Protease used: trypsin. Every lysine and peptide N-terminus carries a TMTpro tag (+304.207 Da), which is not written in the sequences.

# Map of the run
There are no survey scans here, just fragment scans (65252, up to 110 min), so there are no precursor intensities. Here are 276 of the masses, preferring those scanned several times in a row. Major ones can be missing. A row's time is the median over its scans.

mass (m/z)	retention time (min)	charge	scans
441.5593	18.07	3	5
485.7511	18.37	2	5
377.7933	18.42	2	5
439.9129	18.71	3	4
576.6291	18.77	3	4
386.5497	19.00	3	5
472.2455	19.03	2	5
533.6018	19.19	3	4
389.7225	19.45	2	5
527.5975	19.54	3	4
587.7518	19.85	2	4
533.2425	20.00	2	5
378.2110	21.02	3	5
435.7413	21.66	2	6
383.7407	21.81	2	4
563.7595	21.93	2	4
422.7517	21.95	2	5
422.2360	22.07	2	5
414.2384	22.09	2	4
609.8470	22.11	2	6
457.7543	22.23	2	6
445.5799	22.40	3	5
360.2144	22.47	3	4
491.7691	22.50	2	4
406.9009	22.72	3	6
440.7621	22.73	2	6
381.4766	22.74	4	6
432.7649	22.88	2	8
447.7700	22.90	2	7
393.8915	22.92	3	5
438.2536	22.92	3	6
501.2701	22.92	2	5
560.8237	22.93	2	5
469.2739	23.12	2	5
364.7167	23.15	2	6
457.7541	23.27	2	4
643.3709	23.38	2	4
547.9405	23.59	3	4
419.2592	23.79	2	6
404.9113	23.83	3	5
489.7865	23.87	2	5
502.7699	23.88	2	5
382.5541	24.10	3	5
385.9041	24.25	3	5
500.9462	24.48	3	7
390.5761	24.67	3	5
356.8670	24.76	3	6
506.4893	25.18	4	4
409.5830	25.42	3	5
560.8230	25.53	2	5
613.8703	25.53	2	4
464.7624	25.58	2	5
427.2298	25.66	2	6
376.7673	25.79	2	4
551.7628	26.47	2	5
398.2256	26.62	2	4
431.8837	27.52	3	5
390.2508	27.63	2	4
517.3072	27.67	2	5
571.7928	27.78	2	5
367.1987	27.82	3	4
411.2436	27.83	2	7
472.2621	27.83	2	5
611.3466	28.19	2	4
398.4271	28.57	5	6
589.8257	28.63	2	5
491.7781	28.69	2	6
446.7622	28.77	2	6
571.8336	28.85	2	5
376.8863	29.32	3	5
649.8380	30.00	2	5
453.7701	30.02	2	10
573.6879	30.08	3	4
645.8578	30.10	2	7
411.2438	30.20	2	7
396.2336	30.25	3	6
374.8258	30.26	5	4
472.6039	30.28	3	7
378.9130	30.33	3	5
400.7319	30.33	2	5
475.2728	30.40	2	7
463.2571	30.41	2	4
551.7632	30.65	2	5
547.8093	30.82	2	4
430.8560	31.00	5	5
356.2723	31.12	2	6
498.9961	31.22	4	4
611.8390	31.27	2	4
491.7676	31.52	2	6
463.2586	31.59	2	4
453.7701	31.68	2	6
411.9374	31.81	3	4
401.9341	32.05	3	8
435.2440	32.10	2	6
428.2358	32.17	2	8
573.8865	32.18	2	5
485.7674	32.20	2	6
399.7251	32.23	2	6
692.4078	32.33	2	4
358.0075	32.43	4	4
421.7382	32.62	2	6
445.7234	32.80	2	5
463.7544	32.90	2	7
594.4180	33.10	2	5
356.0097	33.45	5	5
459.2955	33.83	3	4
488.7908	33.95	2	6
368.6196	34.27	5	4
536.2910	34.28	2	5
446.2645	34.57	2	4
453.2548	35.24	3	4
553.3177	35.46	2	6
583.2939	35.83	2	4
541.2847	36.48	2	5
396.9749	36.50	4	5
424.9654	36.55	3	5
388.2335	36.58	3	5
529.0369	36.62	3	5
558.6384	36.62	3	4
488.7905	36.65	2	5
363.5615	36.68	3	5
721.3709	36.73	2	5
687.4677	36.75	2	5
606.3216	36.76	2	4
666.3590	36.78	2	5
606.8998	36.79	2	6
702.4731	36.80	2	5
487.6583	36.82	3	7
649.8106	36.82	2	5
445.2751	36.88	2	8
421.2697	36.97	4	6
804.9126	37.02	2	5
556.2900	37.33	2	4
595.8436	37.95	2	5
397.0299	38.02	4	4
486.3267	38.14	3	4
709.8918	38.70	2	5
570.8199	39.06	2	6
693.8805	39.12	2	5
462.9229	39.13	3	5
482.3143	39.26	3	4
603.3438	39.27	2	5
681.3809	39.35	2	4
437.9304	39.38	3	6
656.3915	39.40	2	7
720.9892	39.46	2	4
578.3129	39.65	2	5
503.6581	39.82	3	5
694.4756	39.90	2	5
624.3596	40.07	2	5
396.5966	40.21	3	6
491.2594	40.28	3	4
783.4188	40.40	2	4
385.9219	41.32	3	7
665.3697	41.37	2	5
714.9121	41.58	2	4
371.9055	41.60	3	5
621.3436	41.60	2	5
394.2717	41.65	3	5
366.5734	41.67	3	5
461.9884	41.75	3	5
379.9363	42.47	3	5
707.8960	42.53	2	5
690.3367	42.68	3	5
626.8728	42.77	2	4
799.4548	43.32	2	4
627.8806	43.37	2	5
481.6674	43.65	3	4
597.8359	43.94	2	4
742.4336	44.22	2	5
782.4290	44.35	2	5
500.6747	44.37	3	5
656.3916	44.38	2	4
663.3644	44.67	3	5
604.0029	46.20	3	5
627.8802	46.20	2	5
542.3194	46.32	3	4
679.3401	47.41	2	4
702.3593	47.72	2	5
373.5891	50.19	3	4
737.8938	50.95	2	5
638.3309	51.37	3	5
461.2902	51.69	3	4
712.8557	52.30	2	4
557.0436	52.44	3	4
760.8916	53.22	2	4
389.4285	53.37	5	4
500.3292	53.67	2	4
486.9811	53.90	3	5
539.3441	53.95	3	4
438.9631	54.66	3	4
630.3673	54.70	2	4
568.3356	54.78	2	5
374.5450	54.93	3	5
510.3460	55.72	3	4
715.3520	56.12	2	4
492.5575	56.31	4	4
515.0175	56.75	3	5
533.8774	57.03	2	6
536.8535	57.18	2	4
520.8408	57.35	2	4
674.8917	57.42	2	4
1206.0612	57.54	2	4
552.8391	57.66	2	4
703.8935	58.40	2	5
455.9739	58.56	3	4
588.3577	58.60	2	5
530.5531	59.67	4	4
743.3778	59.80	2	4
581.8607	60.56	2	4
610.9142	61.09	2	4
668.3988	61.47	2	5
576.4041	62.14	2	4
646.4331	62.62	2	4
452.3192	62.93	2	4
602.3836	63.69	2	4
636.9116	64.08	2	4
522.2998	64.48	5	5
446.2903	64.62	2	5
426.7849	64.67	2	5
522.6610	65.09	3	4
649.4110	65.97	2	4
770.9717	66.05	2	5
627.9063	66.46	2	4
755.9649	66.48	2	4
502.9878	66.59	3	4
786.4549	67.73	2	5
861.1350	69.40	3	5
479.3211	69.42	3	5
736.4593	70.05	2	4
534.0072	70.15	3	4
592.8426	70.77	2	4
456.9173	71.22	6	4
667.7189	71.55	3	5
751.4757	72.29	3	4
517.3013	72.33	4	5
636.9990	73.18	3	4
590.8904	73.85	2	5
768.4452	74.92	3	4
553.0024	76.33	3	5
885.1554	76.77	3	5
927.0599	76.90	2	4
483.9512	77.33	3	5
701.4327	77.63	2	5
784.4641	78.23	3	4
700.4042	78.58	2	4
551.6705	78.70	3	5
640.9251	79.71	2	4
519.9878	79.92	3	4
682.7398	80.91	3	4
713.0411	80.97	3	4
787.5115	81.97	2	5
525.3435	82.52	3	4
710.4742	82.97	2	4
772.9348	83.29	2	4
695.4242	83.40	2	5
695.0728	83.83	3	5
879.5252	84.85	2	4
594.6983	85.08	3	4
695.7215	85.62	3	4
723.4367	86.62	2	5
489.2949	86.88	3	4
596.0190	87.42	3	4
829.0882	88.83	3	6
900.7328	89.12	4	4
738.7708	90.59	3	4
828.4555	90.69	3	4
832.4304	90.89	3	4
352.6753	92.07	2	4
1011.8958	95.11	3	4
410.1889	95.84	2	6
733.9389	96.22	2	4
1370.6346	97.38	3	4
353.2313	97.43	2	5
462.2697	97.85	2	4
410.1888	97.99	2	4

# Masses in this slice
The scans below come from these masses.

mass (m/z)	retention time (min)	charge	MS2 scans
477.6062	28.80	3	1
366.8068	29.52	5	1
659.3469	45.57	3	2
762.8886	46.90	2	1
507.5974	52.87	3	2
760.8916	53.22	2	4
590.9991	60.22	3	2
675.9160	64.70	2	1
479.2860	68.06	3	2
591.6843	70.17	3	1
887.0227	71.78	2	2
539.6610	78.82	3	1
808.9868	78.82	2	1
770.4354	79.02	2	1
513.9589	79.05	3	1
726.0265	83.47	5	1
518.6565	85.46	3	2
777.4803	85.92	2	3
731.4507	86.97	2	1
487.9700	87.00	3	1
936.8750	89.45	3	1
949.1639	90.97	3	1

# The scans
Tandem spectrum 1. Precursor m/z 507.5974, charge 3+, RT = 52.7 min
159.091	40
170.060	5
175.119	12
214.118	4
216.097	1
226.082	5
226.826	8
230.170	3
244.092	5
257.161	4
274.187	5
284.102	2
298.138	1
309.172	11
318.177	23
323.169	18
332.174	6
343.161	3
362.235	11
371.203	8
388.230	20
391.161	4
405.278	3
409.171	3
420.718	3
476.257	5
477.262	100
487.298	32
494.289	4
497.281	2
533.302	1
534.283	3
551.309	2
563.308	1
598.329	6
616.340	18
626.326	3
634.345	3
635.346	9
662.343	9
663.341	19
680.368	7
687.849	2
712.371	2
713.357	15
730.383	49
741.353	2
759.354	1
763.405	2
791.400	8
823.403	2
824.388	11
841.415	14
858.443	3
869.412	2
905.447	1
Candidate peptides:
1. GDWQNEVNVR	almost certain, 99%
Matched peaks: y1 175.119, y2 274.187, y3 388.230, y4 487.298, y5 616.340, y6 730.383, y7 858.443, b1 362.235, b2 477.262, b3 663.341, b4 791.400, b5 905.447, y2-NH3 257.161, y3-NH3 371.203, y5-H2O 598.329, y6-H2O 712.371, y6-NH3 713.357, y7-NH3 841.415, y7-H2O++ 420.718, a3 635.346, a4 763.405, int(VN) 214.118, int(NE-CO) 216.097, int(NE-H2O) 226.082, int(NE) 244.092, int(NEV) 343.161, imm(W) 159.091

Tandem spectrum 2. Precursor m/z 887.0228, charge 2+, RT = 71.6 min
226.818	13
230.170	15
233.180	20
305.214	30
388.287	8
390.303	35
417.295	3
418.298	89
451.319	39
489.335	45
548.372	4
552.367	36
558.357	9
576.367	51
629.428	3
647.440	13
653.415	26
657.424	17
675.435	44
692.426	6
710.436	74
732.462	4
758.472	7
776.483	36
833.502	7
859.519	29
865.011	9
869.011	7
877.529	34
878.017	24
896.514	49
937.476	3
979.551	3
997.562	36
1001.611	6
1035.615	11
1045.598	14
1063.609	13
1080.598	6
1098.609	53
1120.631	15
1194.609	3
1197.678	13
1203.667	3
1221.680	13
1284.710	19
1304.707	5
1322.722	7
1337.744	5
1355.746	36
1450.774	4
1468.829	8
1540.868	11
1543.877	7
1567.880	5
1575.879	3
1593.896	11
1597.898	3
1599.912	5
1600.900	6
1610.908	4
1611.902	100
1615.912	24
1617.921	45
Candidate peptides:
1. IASVTTWGTTK	almost certain, 99%
Matched peaks: y1 451.319, y2 552.367, y3 653.415, y4 710.436, y5 896.514, y6 997.562, y7 1098.609, y8 1197.678, y9 1284.710, y10 1355.746, b1 418.298, b2 489.335, b3 576.367, b4 675.435, b5 776.483, b6 877.529, b7 1063.609, b8 1120.631, b9 1221.680, b10 1322.722, y4-H2O 692.426, y6-H2O 979.551, y7-H2O 1080.598, y10-H2O 1337.744, b3-H2O 558.357, b4-H2O 657.424, b5-H2O 758.472, b6-H2O 859.519, b7-H2O 1045.598, b9-H2O 1203.667, b10-H2O 1304.707, a1 390.303, a3 548.372, a4 647.440, a7 1035.615, parent-H2O++ 878.017, tag ion 305.214

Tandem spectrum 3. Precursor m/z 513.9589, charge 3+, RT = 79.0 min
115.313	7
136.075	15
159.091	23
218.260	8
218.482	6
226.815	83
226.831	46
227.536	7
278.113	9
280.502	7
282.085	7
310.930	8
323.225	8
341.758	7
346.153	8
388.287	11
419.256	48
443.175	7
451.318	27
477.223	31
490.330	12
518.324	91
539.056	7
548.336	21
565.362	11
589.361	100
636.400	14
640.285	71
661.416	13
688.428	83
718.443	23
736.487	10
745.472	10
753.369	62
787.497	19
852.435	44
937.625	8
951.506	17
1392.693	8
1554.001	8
Candidate peptides:
1. NVAVVLYNMGR	almost certain, 99%
Matched peaks: y4 477.223, y5 640.285, y6 753.369, y7 852.435, y8 951.506, b1 419.256, b2 518.324, b3 589.361, b4 688.428, b5 787.497, y3-NH3 346.153, a2 490.330, int(YN) 278.113, imm(Y) 136.075

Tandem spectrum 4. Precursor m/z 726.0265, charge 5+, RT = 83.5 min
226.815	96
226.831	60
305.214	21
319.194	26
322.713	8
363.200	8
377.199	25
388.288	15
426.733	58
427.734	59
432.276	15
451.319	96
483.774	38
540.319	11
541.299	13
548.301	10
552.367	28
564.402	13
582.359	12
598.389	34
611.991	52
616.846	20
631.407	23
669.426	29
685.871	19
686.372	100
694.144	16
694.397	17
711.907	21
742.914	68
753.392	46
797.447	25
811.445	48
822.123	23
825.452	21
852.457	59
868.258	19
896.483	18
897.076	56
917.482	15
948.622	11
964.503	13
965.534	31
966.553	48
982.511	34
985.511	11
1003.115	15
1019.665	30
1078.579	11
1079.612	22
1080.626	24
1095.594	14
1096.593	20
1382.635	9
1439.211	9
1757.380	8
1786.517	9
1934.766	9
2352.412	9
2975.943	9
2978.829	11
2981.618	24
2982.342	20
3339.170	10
Candidate peptides:
1. NEEKFDLHPDPTKPLVALAFK	highly likely, 90%
Matched peaks: y1 451.319, y2 598.389, y3 669.426, y11++ 897.076, y13++ 1003.115, b2 548.301, b6++ 686.372, b7++ 742.914, b8++ 811.445, b8+++ 541.299, b10++ 917.482, b10+++ 611.991, b13+++ 822.123, y16-H2O 2352.412, int(PTK) 631.407, tag ion 305.214
Another precursor seems to contribute: MGPYVLIISDNNTK [z=3] - y2 552.367, b4 753.392, b5 852.457, y6 982.511, y7 1095.594

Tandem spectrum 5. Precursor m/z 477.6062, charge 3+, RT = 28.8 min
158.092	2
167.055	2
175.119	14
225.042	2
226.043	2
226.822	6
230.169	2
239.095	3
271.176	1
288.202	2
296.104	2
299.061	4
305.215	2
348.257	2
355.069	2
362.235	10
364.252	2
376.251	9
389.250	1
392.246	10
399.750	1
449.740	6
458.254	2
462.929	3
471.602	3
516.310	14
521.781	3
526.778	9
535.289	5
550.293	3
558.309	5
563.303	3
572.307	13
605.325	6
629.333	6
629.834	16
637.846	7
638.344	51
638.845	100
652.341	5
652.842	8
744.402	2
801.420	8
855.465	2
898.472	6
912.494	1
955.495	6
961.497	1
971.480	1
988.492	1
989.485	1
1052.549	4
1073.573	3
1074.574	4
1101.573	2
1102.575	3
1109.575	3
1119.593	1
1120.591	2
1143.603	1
Candidate peptides:
1. GPGPGRESTIR	almost certain, 99%
Matched peaks: y1 175.119, y2 288.202, y3 389.250, y5 605.325, y8++ 458.254, y10++ 535.289, b1 362.235, b3 516.310, b8++ 521.781, b9 1143.603, b9++ 572.307, y1-NH3 158.092, y2-NH3 271.176, y6-NH3 744.402, y7-NH3 801.420, y8-NH3 898.472, y8-NH3++ 449.740, y9-NH3 955.495, y10-NH3 1052.549, y10-NH3++ 526.778, b9-H2O++ 563.303, parent-H2O+++ 471.602, tag ion 305.215

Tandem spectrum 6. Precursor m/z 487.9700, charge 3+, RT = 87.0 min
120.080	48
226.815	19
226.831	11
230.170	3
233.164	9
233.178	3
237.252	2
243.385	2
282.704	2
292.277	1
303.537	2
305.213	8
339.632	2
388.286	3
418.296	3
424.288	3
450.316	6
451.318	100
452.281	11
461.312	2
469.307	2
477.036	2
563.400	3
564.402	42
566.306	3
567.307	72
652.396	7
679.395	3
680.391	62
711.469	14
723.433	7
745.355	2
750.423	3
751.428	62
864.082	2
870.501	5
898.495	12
Candidate peptides:
1. FDLAFIK	almost certain, 99%
Matched peaks: y1 451.318, y2 564.402, y2++ 282.704, y3 711.469, b1 452.281, b2 567.307, b3 680.391, b4 751.428, b5 898.495, a1 424.288, a3 652.396, a4 723.433, a5 870.501, imm(F) 120.080, tag ion 305.213

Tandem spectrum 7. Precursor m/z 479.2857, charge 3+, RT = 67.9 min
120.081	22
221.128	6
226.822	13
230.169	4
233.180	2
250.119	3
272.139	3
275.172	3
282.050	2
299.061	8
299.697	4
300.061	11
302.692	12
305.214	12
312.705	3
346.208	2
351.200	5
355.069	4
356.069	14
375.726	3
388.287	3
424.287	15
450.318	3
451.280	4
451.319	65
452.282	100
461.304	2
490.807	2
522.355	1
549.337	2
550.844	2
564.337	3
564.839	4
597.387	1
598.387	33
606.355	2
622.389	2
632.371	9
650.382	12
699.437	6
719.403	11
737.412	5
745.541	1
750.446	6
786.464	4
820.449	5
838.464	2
Candidate peptides:
1. FPTSTFK	almost certain, 99%
Matched peaks: y1 451.319, y2 598.387, y2++ 299.697, y3 699.437, y4 786.464, b1 452.282, b2 549.337, b3 650.382, b4 737.412, b5 838.464, b3-H2O 632.371, b4-H2O 719.403, b5-H2O 820.449, a1 424.287, a3 622.389, imm(F) 120.081, tag ion 305.214

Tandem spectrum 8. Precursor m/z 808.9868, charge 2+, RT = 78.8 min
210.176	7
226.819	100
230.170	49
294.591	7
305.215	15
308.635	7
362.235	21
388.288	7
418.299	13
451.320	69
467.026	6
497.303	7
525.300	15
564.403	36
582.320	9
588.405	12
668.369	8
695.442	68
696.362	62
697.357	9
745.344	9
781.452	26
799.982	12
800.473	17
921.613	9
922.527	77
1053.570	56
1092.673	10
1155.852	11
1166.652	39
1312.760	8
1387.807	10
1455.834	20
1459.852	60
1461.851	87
Candidate peptides:
1. GYGNLIMIK	almost certain, 99%
Matched peaks: y1 451.320, y2 564.403, y3 695.442, y5 921.613, y7 1092.673, b1 362.235, b2 525.300, b3 582.320, b4 696.362, b6 922.527, b7 1053.570, b8 1166.652, a2 497.303, a4 668.369, parent-H2O++ 799.982, parent-NH3++ 800.473, tag ion 305.215

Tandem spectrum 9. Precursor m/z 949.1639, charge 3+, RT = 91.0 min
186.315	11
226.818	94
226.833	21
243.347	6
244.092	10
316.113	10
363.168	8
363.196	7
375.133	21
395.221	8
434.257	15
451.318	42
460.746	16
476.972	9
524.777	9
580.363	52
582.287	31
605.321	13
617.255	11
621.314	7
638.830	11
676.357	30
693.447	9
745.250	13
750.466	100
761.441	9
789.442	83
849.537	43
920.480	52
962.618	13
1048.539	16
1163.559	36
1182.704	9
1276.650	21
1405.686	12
Candidate peptides:
1. EGNALMQDLEEEGYLVGLEK	almost certain, 99%
Matched peaks: y1 451.318, y2 580.363, y3 693.447, y4 750.466, y5 849.537, y6 962.618, y8 1182.704, b1 434.257, b3 605.321, b4 676.357, b5 789.442, b6 920.480, b7 1048.539, b8 1163.559, b9 1276.650, b10 1405.686, a5 761.441, int(QD) 244.092, int(EEG) 316.113, int(MQD) 375.133

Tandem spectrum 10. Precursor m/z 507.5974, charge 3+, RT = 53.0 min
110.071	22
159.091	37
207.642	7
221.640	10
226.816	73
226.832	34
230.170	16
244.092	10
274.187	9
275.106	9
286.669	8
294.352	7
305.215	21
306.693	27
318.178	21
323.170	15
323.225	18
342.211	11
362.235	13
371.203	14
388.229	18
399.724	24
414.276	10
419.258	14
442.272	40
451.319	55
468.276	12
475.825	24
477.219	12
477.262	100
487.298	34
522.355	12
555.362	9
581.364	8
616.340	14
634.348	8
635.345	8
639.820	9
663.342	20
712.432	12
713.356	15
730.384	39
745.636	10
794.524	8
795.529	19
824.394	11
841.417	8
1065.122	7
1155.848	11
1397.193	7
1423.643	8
The same precursor as scan 1 and at about the same time. Recurring here: scan 1's b1, b2, b3, y2, y3, y4, y5 and y6.
Candidate peptides:
1. GDWQNEVNVR	almost certain, 99%
Matched peaks: y2 274.187, y3 388.229, y4 487.298, y5 616.340, y6 730.384, b1 362.235, b2 477.262, b3 663.342, y3-NH3 371.203, y6-NH3 713.356, y7-NH3 841.417, a3 635.345, imm(W) 159.091, tag ion 305.215

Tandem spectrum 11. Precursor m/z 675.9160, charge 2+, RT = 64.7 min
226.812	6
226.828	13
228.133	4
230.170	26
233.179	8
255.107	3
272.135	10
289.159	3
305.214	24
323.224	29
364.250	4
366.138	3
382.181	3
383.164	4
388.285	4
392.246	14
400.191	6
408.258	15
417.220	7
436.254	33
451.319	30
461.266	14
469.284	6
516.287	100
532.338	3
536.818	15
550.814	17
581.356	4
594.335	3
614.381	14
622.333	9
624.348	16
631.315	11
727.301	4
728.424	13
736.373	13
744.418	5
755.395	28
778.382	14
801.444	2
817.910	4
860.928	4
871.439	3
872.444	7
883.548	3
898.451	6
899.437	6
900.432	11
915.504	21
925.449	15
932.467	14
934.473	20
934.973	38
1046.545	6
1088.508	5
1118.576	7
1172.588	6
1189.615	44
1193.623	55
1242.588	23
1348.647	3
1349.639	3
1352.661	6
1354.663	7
Candidate peptides: none found

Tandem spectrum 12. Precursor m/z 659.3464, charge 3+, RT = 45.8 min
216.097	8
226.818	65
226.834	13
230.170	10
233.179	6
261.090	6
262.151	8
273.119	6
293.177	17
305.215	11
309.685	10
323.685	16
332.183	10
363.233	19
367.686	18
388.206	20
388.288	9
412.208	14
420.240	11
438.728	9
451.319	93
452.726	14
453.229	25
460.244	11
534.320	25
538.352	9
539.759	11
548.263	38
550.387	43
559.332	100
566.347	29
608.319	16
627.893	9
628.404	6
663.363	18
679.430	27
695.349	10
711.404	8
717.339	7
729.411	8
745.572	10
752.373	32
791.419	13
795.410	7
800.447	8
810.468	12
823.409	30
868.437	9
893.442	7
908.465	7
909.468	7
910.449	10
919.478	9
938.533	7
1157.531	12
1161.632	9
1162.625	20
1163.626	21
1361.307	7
Candidate peptides:
1. SSESGASQGAMEVK	almost certain, 99%
Matched peaks: y1 451.319, y2 550.387, y3 679.430, y4 810.468, y6 938.533, b3 608.319, b4 695.349, b5 752.373, b6 823.409, b7 910.449, a6 795.410, int(SGA) 216.097, int(SQG) 273.119, tag ion 305.215

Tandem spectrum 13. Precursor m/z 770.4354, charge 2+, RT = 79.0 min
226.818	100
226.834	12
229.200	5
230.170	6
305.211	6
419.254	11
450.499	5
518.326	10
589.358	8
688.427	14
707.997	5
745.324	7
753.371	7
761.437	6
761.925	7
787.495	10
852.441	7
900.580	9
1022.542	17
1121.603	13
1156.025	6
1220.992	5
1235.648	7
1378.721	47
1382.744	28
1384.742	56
The same neutral mass as scan 3, at another charge and at about the same time. The peaks in common include that scan's b1, b2, b3, b4, b5, y6 and y7.
Candidate peptides:
1. NVAVVLYNMGR	almost certain, 99%
Matched peaks: y6 753.371, y7 852.441, y9 1022.542, y10 1121.603, b1 419.254, b2 518.326, b3 589.358, b4 688.427, b5 787.495, b6 900.580, parent-H2O++ 761.437, parent-NH3++ 761.925, tag ion 305.211

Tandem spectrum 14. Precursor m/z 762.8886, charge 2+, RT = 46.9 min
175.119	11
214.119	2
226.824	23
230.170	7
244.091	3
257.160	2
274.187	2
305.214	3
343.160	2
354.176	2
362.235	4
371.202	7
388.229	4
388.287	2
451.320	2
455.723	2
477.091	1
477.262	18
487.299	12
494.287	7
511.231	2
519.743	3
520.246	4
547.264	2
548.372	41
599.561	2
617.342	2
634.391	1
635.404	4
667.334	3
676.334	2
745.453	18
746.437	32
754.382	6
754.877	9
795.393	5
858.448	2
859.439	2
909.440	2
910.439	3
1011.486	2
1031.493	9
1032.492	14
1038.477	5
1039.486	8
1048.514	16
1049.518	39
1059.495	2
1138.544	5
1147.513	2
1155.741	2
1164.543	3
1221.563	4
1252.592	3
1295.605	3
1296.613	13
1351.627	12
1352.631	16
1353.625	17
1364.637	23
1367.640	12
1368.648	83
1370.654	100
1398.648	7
Against scan 1, the neutral mass is about 3.99 Da heavier. The peaks in common include that scan's b1, b2, y1, y2, y3, y4 and y7. Shifted by that mass: that scan's b3 to 667.334, b4 to 795.393, b5 to 909.440.
Candidate peptides:
1. GDW[+3.9949]QNEVNVR	highly likely, 90%
Matched peaks: y1 175.119, y2 274.187, y3 388.229, y4 487.299, y7 858.448, y8 1048.514, b1 362.235, b2 477.262, b3 667.334, b4 795.393, b5 909.440, b6 1038.477, y2-NH3 257.160, y3-NH3 371.202, y8-NH3 1031.493, parent-NH3++ 754.382, tag ion 305.214

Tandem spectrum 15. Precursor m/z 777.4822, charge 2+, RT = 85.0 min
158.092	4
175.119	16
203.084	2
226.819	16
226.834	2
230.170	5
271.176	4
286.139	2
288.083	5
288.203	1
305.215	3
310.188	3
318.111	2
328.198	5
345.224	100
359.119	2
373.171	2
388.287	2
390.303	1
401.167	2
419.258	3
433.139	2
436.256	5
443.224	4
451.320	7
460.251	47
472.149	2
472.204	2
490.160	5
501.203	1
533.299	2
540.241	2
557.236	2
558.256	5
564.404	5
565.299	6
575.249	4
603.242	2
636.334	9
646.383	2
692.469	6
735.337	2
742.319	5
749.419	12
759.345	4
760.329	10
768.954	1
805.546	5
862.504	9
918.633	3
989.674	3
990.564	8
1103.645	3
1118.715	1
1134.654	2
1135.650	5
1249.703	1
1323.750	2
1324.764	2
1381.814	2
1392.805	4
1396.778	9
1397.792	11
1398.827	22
Candidate peptides:
1. MEALLQLK	almost certain, 99%
Matched peaks: y1 451.320, y2 564.404, y3 692.469, y4 805.546, y5 918.633, y6 989.674, y7 1118.715, b1 436.256, b2 565.299, b3 636.334, b4 749.419, b5 862.504, b6 990.564, b7 1103.645, tag ion 305.215

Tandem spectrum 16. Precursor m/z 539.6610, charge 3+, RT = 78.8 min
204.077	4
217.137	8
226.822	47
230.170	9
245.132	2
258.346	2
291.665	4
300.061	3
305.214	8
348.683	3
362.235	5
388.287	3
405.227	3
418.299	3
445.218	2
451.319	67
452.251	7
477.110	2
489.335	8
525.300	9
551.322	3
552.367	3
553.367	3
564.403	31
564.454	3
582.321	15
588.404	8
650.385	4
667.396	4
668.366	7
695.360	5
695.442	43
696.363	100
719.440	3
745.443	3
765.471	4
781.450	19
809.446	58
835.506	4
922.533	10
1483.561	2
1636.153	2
The same neutral mass as scan 8, in a different charge state and at about the same time. Shared peaks include scan 8's b1, b2, b3, b4, b6, y1, y2 and y3.
Candidate peptides:
1. GYGNLIMIK	almost certain, 99%
Matched peaks: y1 451.319, y2 564.403, y3 695.442, b1 362.235, b2 525.300, b3 582.321, b4 696.363, b5 809.446, b6 922.533, a4 668.366, a5 781.450, int(IM-CO) 217.137, int(IM) 245.132, tag ion 305.214

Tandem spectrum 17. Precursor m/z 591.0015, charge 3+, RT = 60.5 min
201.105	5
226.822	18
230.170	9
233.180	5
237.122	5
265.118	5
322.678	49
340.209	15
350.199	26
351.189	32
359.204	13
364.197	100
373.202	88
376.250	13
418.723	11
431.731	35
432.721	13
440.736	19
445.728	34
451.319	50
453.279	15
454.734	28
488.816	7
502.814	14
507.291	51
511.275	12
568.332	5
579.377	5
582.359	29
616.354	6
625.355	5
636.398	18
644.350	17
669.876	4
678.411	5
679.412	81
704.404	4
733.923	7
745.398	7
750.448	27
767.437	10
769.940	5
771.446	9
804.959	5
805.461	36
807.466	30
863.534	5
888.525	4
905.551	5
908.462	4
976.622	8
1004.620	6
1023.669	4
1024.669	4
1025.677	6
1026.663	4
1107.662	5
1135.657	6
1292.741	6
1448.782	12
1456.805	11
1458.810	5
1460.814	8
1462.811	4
Candidate peptides:
1. AMHTYLAPMK	almost certain, 99%
Matched peaks: y1 451.319, y2 582.359, y3 679.412, y3++ 340.209, y4 750.448, y5 863.534, b1 376.250, b2 507.291, b3 644.350, b3++ 322.678, b4 745.398, b4++ 373.202, b5 908.462, b5++ 454.734, b6++ 511.275, b4-H2O++ 364.197, b5-H2O++ 445.728, a3 616.354, int(TY-CO) 237.122, int(TY) 265.118
Another precursor seems to contribute: RPYIAVMGGAK [z=3] - y3 579.377, y4 636.398, y5 767.437, b5 905.551, b6 1004.620, b7 1135.657

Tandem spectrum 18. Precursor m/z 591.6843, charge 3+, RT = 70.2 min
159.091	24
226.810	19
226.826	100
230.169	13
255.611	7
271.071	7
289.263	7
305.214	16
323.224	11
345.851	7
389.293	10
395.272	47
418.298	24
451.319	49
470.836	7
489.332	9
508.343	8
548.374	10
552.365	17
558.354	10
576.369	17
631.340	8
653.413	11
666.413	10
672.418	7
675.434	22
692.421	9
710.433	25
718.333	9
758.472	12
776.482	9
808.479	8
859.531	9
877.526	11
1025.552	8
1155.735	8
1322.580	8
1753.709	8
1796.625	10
The same neutral mass as scan 2, in a different charge state. The peaks in common include scan 2's b3, b4, b5, b6, y1, y2, y3 and y4.
Candidate peptides:
1. IASVTTWGTTK	almost certain, 99%
Matched peaks: y1 451.319, y2 552.365, y3 653.413, y4 710.433, b1 418.298, b2 489.332, b3 576.369, b4 675.434, b5 776.482, b6 877.526, y4-H2O 692.421, b3-H2O 558.354, b5-H2O 758.472, b6-H2O 859.531, a3 548.374, imm(W) 159.091, tag ion 305.214

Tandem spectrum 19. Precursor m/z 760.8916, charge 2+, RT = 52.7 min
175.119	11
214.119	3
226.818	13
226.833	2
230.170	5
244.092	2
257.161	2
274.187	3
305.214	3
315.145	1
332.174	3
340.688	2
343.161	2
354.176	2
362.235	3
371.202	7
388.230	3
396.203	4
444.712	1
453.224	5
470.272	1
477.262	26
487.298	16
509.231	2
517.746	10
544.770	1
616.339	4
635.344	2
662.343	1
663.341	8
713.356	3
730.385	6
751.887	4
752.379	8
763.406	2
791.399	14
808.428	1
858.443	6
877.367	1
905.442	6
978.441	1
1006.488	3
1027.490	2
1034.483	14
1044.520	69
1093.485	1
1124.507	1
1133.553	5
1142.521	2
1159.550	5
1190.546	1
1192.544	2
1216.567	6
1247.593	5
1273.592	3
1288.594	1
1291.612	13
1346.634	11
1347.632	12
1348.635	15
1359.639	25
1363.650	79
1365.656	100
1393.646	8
Same neutral mass as scan 1, at another charge and at about the same time. Recurring here: that scan's b5, y1, y2, y3, y4, y5, y6 and y7.
Candidate peptides:
1. GDWQNEVNVR	almost certain, 99%
Matched peaks: y1 175.119, y2 274.187, y3 388.230, y4 487.298, y5 616.339, y6 730.385, y7 858.443, y8 1044.520, y9 1159.550, b1 362.235, b2 477.262, b3 663.341, b4 791.399, b5 905.442, b6 1034.483, b7 1133.553, b8 1247.593, y2-NH3 257.161, y3-NH3 371.202, y4-NH3 470.272, y6-NH3 713.356, y8-NH3 1027.490, y9-NH3 1142.521, a3 635.344, a4 763.406, a6 1006.488, parent-H2O++ 751.887, parent-NH3++ 752.379, int(VN) 214.119, int(NE) 244.092, int(WQ) 315.145, int(NEV) 343.161, tag ion 305.214

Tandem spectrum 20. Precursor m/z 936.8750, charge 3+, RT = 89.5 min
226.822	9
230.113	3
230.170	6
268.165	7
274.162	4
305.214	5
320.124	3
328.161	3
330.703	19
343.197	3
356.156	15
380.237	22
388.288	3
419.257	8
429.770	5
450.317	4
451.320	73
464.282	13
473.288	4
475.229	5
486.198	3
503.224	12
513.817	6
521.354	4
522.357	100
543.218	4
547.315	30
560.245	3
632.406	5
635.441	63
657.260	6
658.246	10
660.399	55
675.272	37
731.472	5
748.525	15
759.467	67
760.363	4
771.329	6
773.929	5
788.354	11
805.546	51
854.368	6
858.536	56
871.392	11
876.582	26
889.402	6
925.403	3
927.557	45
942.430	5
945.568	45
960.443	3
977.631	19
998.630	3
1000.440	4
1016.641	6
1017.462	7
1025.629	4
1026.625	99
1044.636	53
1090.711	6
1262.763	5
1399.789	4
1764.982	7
Candidate peptides:
1. NQLVVSVPSGNFGDLTAGLLAK	almost certain, 99%
Matched peaks: y1 451.320, y2 522.357, y3 635.441, y4 748.525, y5 805.546, y6 876.582, y7 977.631, y8 1090.711, y10 1262.763, y15 1764.982, b1 419.257, b2 547.315, b3 660.399, b4 759.467, b5 858.536, b6 945.568, b7 1044.636, b11 1399.789, b6-H2O 927.557, b7-H2O 1026.625, a3 632.406, a4 731.472, a7 1016.641, int(TAG) 230.113, int(FGD) 320.124, int(LTAG) 343.197, int(PSGN) 356.156, int(PSGNF) 503.224, int(PSGNFG) 560.245, tag ion 305.214

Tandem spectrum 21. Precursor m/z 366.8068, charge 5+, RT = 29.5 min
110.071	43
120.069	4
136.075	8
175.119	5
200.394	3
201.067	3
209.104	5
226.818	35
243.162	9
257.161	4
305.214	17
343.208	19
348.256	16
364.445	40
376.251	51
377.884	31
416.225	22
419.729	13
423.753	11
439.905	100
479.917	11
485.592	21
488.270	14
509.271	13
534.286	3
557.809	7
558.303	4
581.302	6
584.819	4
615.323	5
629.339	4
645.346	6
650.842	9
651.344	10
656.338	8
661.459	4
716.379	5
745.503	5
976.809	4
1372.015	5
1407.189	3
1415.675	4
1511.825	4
Candidate peptides:
1. AHADREIAYRPAR	almost certain, 98%
Matched peaks: y1 175.119, y3 343.208, y7++ 423.753, y8++ 488.270, y9+++ 377.884, y10+++ 416.225, y11+++ 439.905, y12+++ 485.592, b1 376.251, b2++ 257.161, b8++ 584.819, y5-NH3 645.346, y6-NH3 716.379, y9-NH3++ 557.809, y10-NH3++ 615.323, y11-NH3++ 650.842, b5-NH3++ 419.729, a1 348.256, int(HA) 209.104, imm(H) 110.071, imm(Y) 136.075, tag ion 305.214, y11-NH3++ 13C 651.344

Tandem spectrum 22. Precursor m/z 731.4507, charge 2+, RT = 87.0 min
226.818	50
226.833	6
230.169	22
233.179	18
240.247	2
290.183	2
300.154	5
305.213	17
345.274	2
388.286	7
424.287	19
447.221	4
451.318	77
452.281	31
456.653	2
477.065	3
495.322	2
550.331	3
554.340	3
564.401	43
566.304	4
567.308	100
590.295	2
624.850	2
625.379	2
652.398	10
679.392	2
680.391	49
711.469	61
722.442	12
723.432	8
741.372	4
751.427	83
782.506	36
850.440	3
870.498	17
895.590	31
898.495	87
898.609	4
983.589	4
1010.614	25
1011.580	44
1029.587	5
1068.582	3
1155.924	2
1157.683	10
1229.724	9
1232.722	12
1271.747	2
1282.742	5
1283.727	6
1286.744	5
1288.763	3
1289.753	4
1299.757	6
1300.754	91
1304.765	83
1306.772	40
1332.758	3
Same neutral mass as scan 6, at another charge and at about the same time. Recurring here: that scan's b1, b2, b3, b4, b5, y1, y2 and y3.
Candidate peptides:
1. FDLAFIK	almost certain, 99%
Matched peaks: y1 451.318, y2 564.401, y3 711.469, y4 782.506, y5 895.590, y6 1010.614, b1 452.281, b2 567.308, b3 680.391, b4 751.427, b5 898.495, b6 1011.580, a1 424.287, a3 652.398, a4 723.432, a5 870.498, a6 983.589, parent-H2O++ 722.442, int(DLA) 300.154, int(DLAF) 447.221, tag ion 305.213

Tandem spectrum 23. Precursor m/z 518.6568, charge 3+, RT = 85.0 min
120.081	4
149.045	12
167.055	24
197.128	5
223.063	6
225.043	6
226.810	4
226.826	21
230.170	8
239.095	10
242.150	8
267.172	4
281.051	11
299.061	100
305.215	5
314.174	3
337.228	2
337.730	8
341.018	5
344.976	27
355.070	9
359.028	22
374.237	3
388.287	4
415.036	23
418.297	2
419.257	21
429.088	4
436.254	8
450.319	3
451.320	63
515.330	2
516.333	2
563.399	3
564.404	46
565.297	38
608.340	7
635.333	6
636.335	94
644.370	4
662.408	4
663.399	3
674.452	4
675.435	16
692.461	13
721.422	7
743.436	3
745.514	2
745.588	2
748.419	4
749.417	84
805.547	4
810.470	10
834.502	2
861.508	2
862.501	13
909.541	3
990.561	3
Same neutral mass as scan 15, at another charge and at about the same time. Recurring here: scan 15's b3, b4, b5, b6, y1, y2, y3 and y4.
Candidate peptides:
1. MEALLQLK	almost certain, 99%
Matched peaks: y1 451.320, y2 564.404, y3 692.461, y4 805.547, b1 436.254, b2 565.297, b3 636.335, b4 749.417, b5 862.501, b6 990.561, y3-H2O 674.452, y3-NH3 675.435, a3 608.340, a4 721.422, a5 834.502, int(LQ) 242.150, tag ion 305.215

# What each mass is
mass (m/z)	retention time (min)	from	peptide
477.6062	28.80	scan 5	GPGPGRESTIR
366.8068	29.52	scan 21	AHADREIAYRPAR
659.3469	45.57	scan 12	SSESGASQGAMEVK
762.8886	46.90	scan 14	GDW[+3.9949]QNEVNVR
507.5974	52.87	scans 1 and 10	GDWQNEVNVR
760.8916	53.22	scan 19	GDWQNEVNVR
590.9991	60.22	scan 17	AMHTYLAPMK
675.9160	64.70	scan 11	unassigned
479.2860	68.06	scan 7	FPTSTFK
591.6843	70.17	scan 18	IASVTTWGTTK
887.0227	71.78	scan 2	IASVTTWGTTK
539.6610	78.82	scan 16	GYGNLIMIK
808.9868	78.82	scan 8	GYGNLIMIK
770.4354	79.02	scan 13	NVAVVLYNMGR
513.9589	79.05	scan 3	NVAVVLYNMGR
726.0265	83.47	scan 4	NEEKFDLHPDPTKPLVALAFK
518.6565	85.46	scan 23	MEALLQLK
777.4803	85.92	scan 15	MEALLQLK
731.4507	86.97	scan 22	FDLAFIK
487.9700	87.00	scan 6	FDLAFIK
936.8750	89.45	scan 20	NQLVVSVPSGNFGDLTAGLLAK
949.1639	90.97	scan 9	EGNALMQDLEEEGYLVGLEK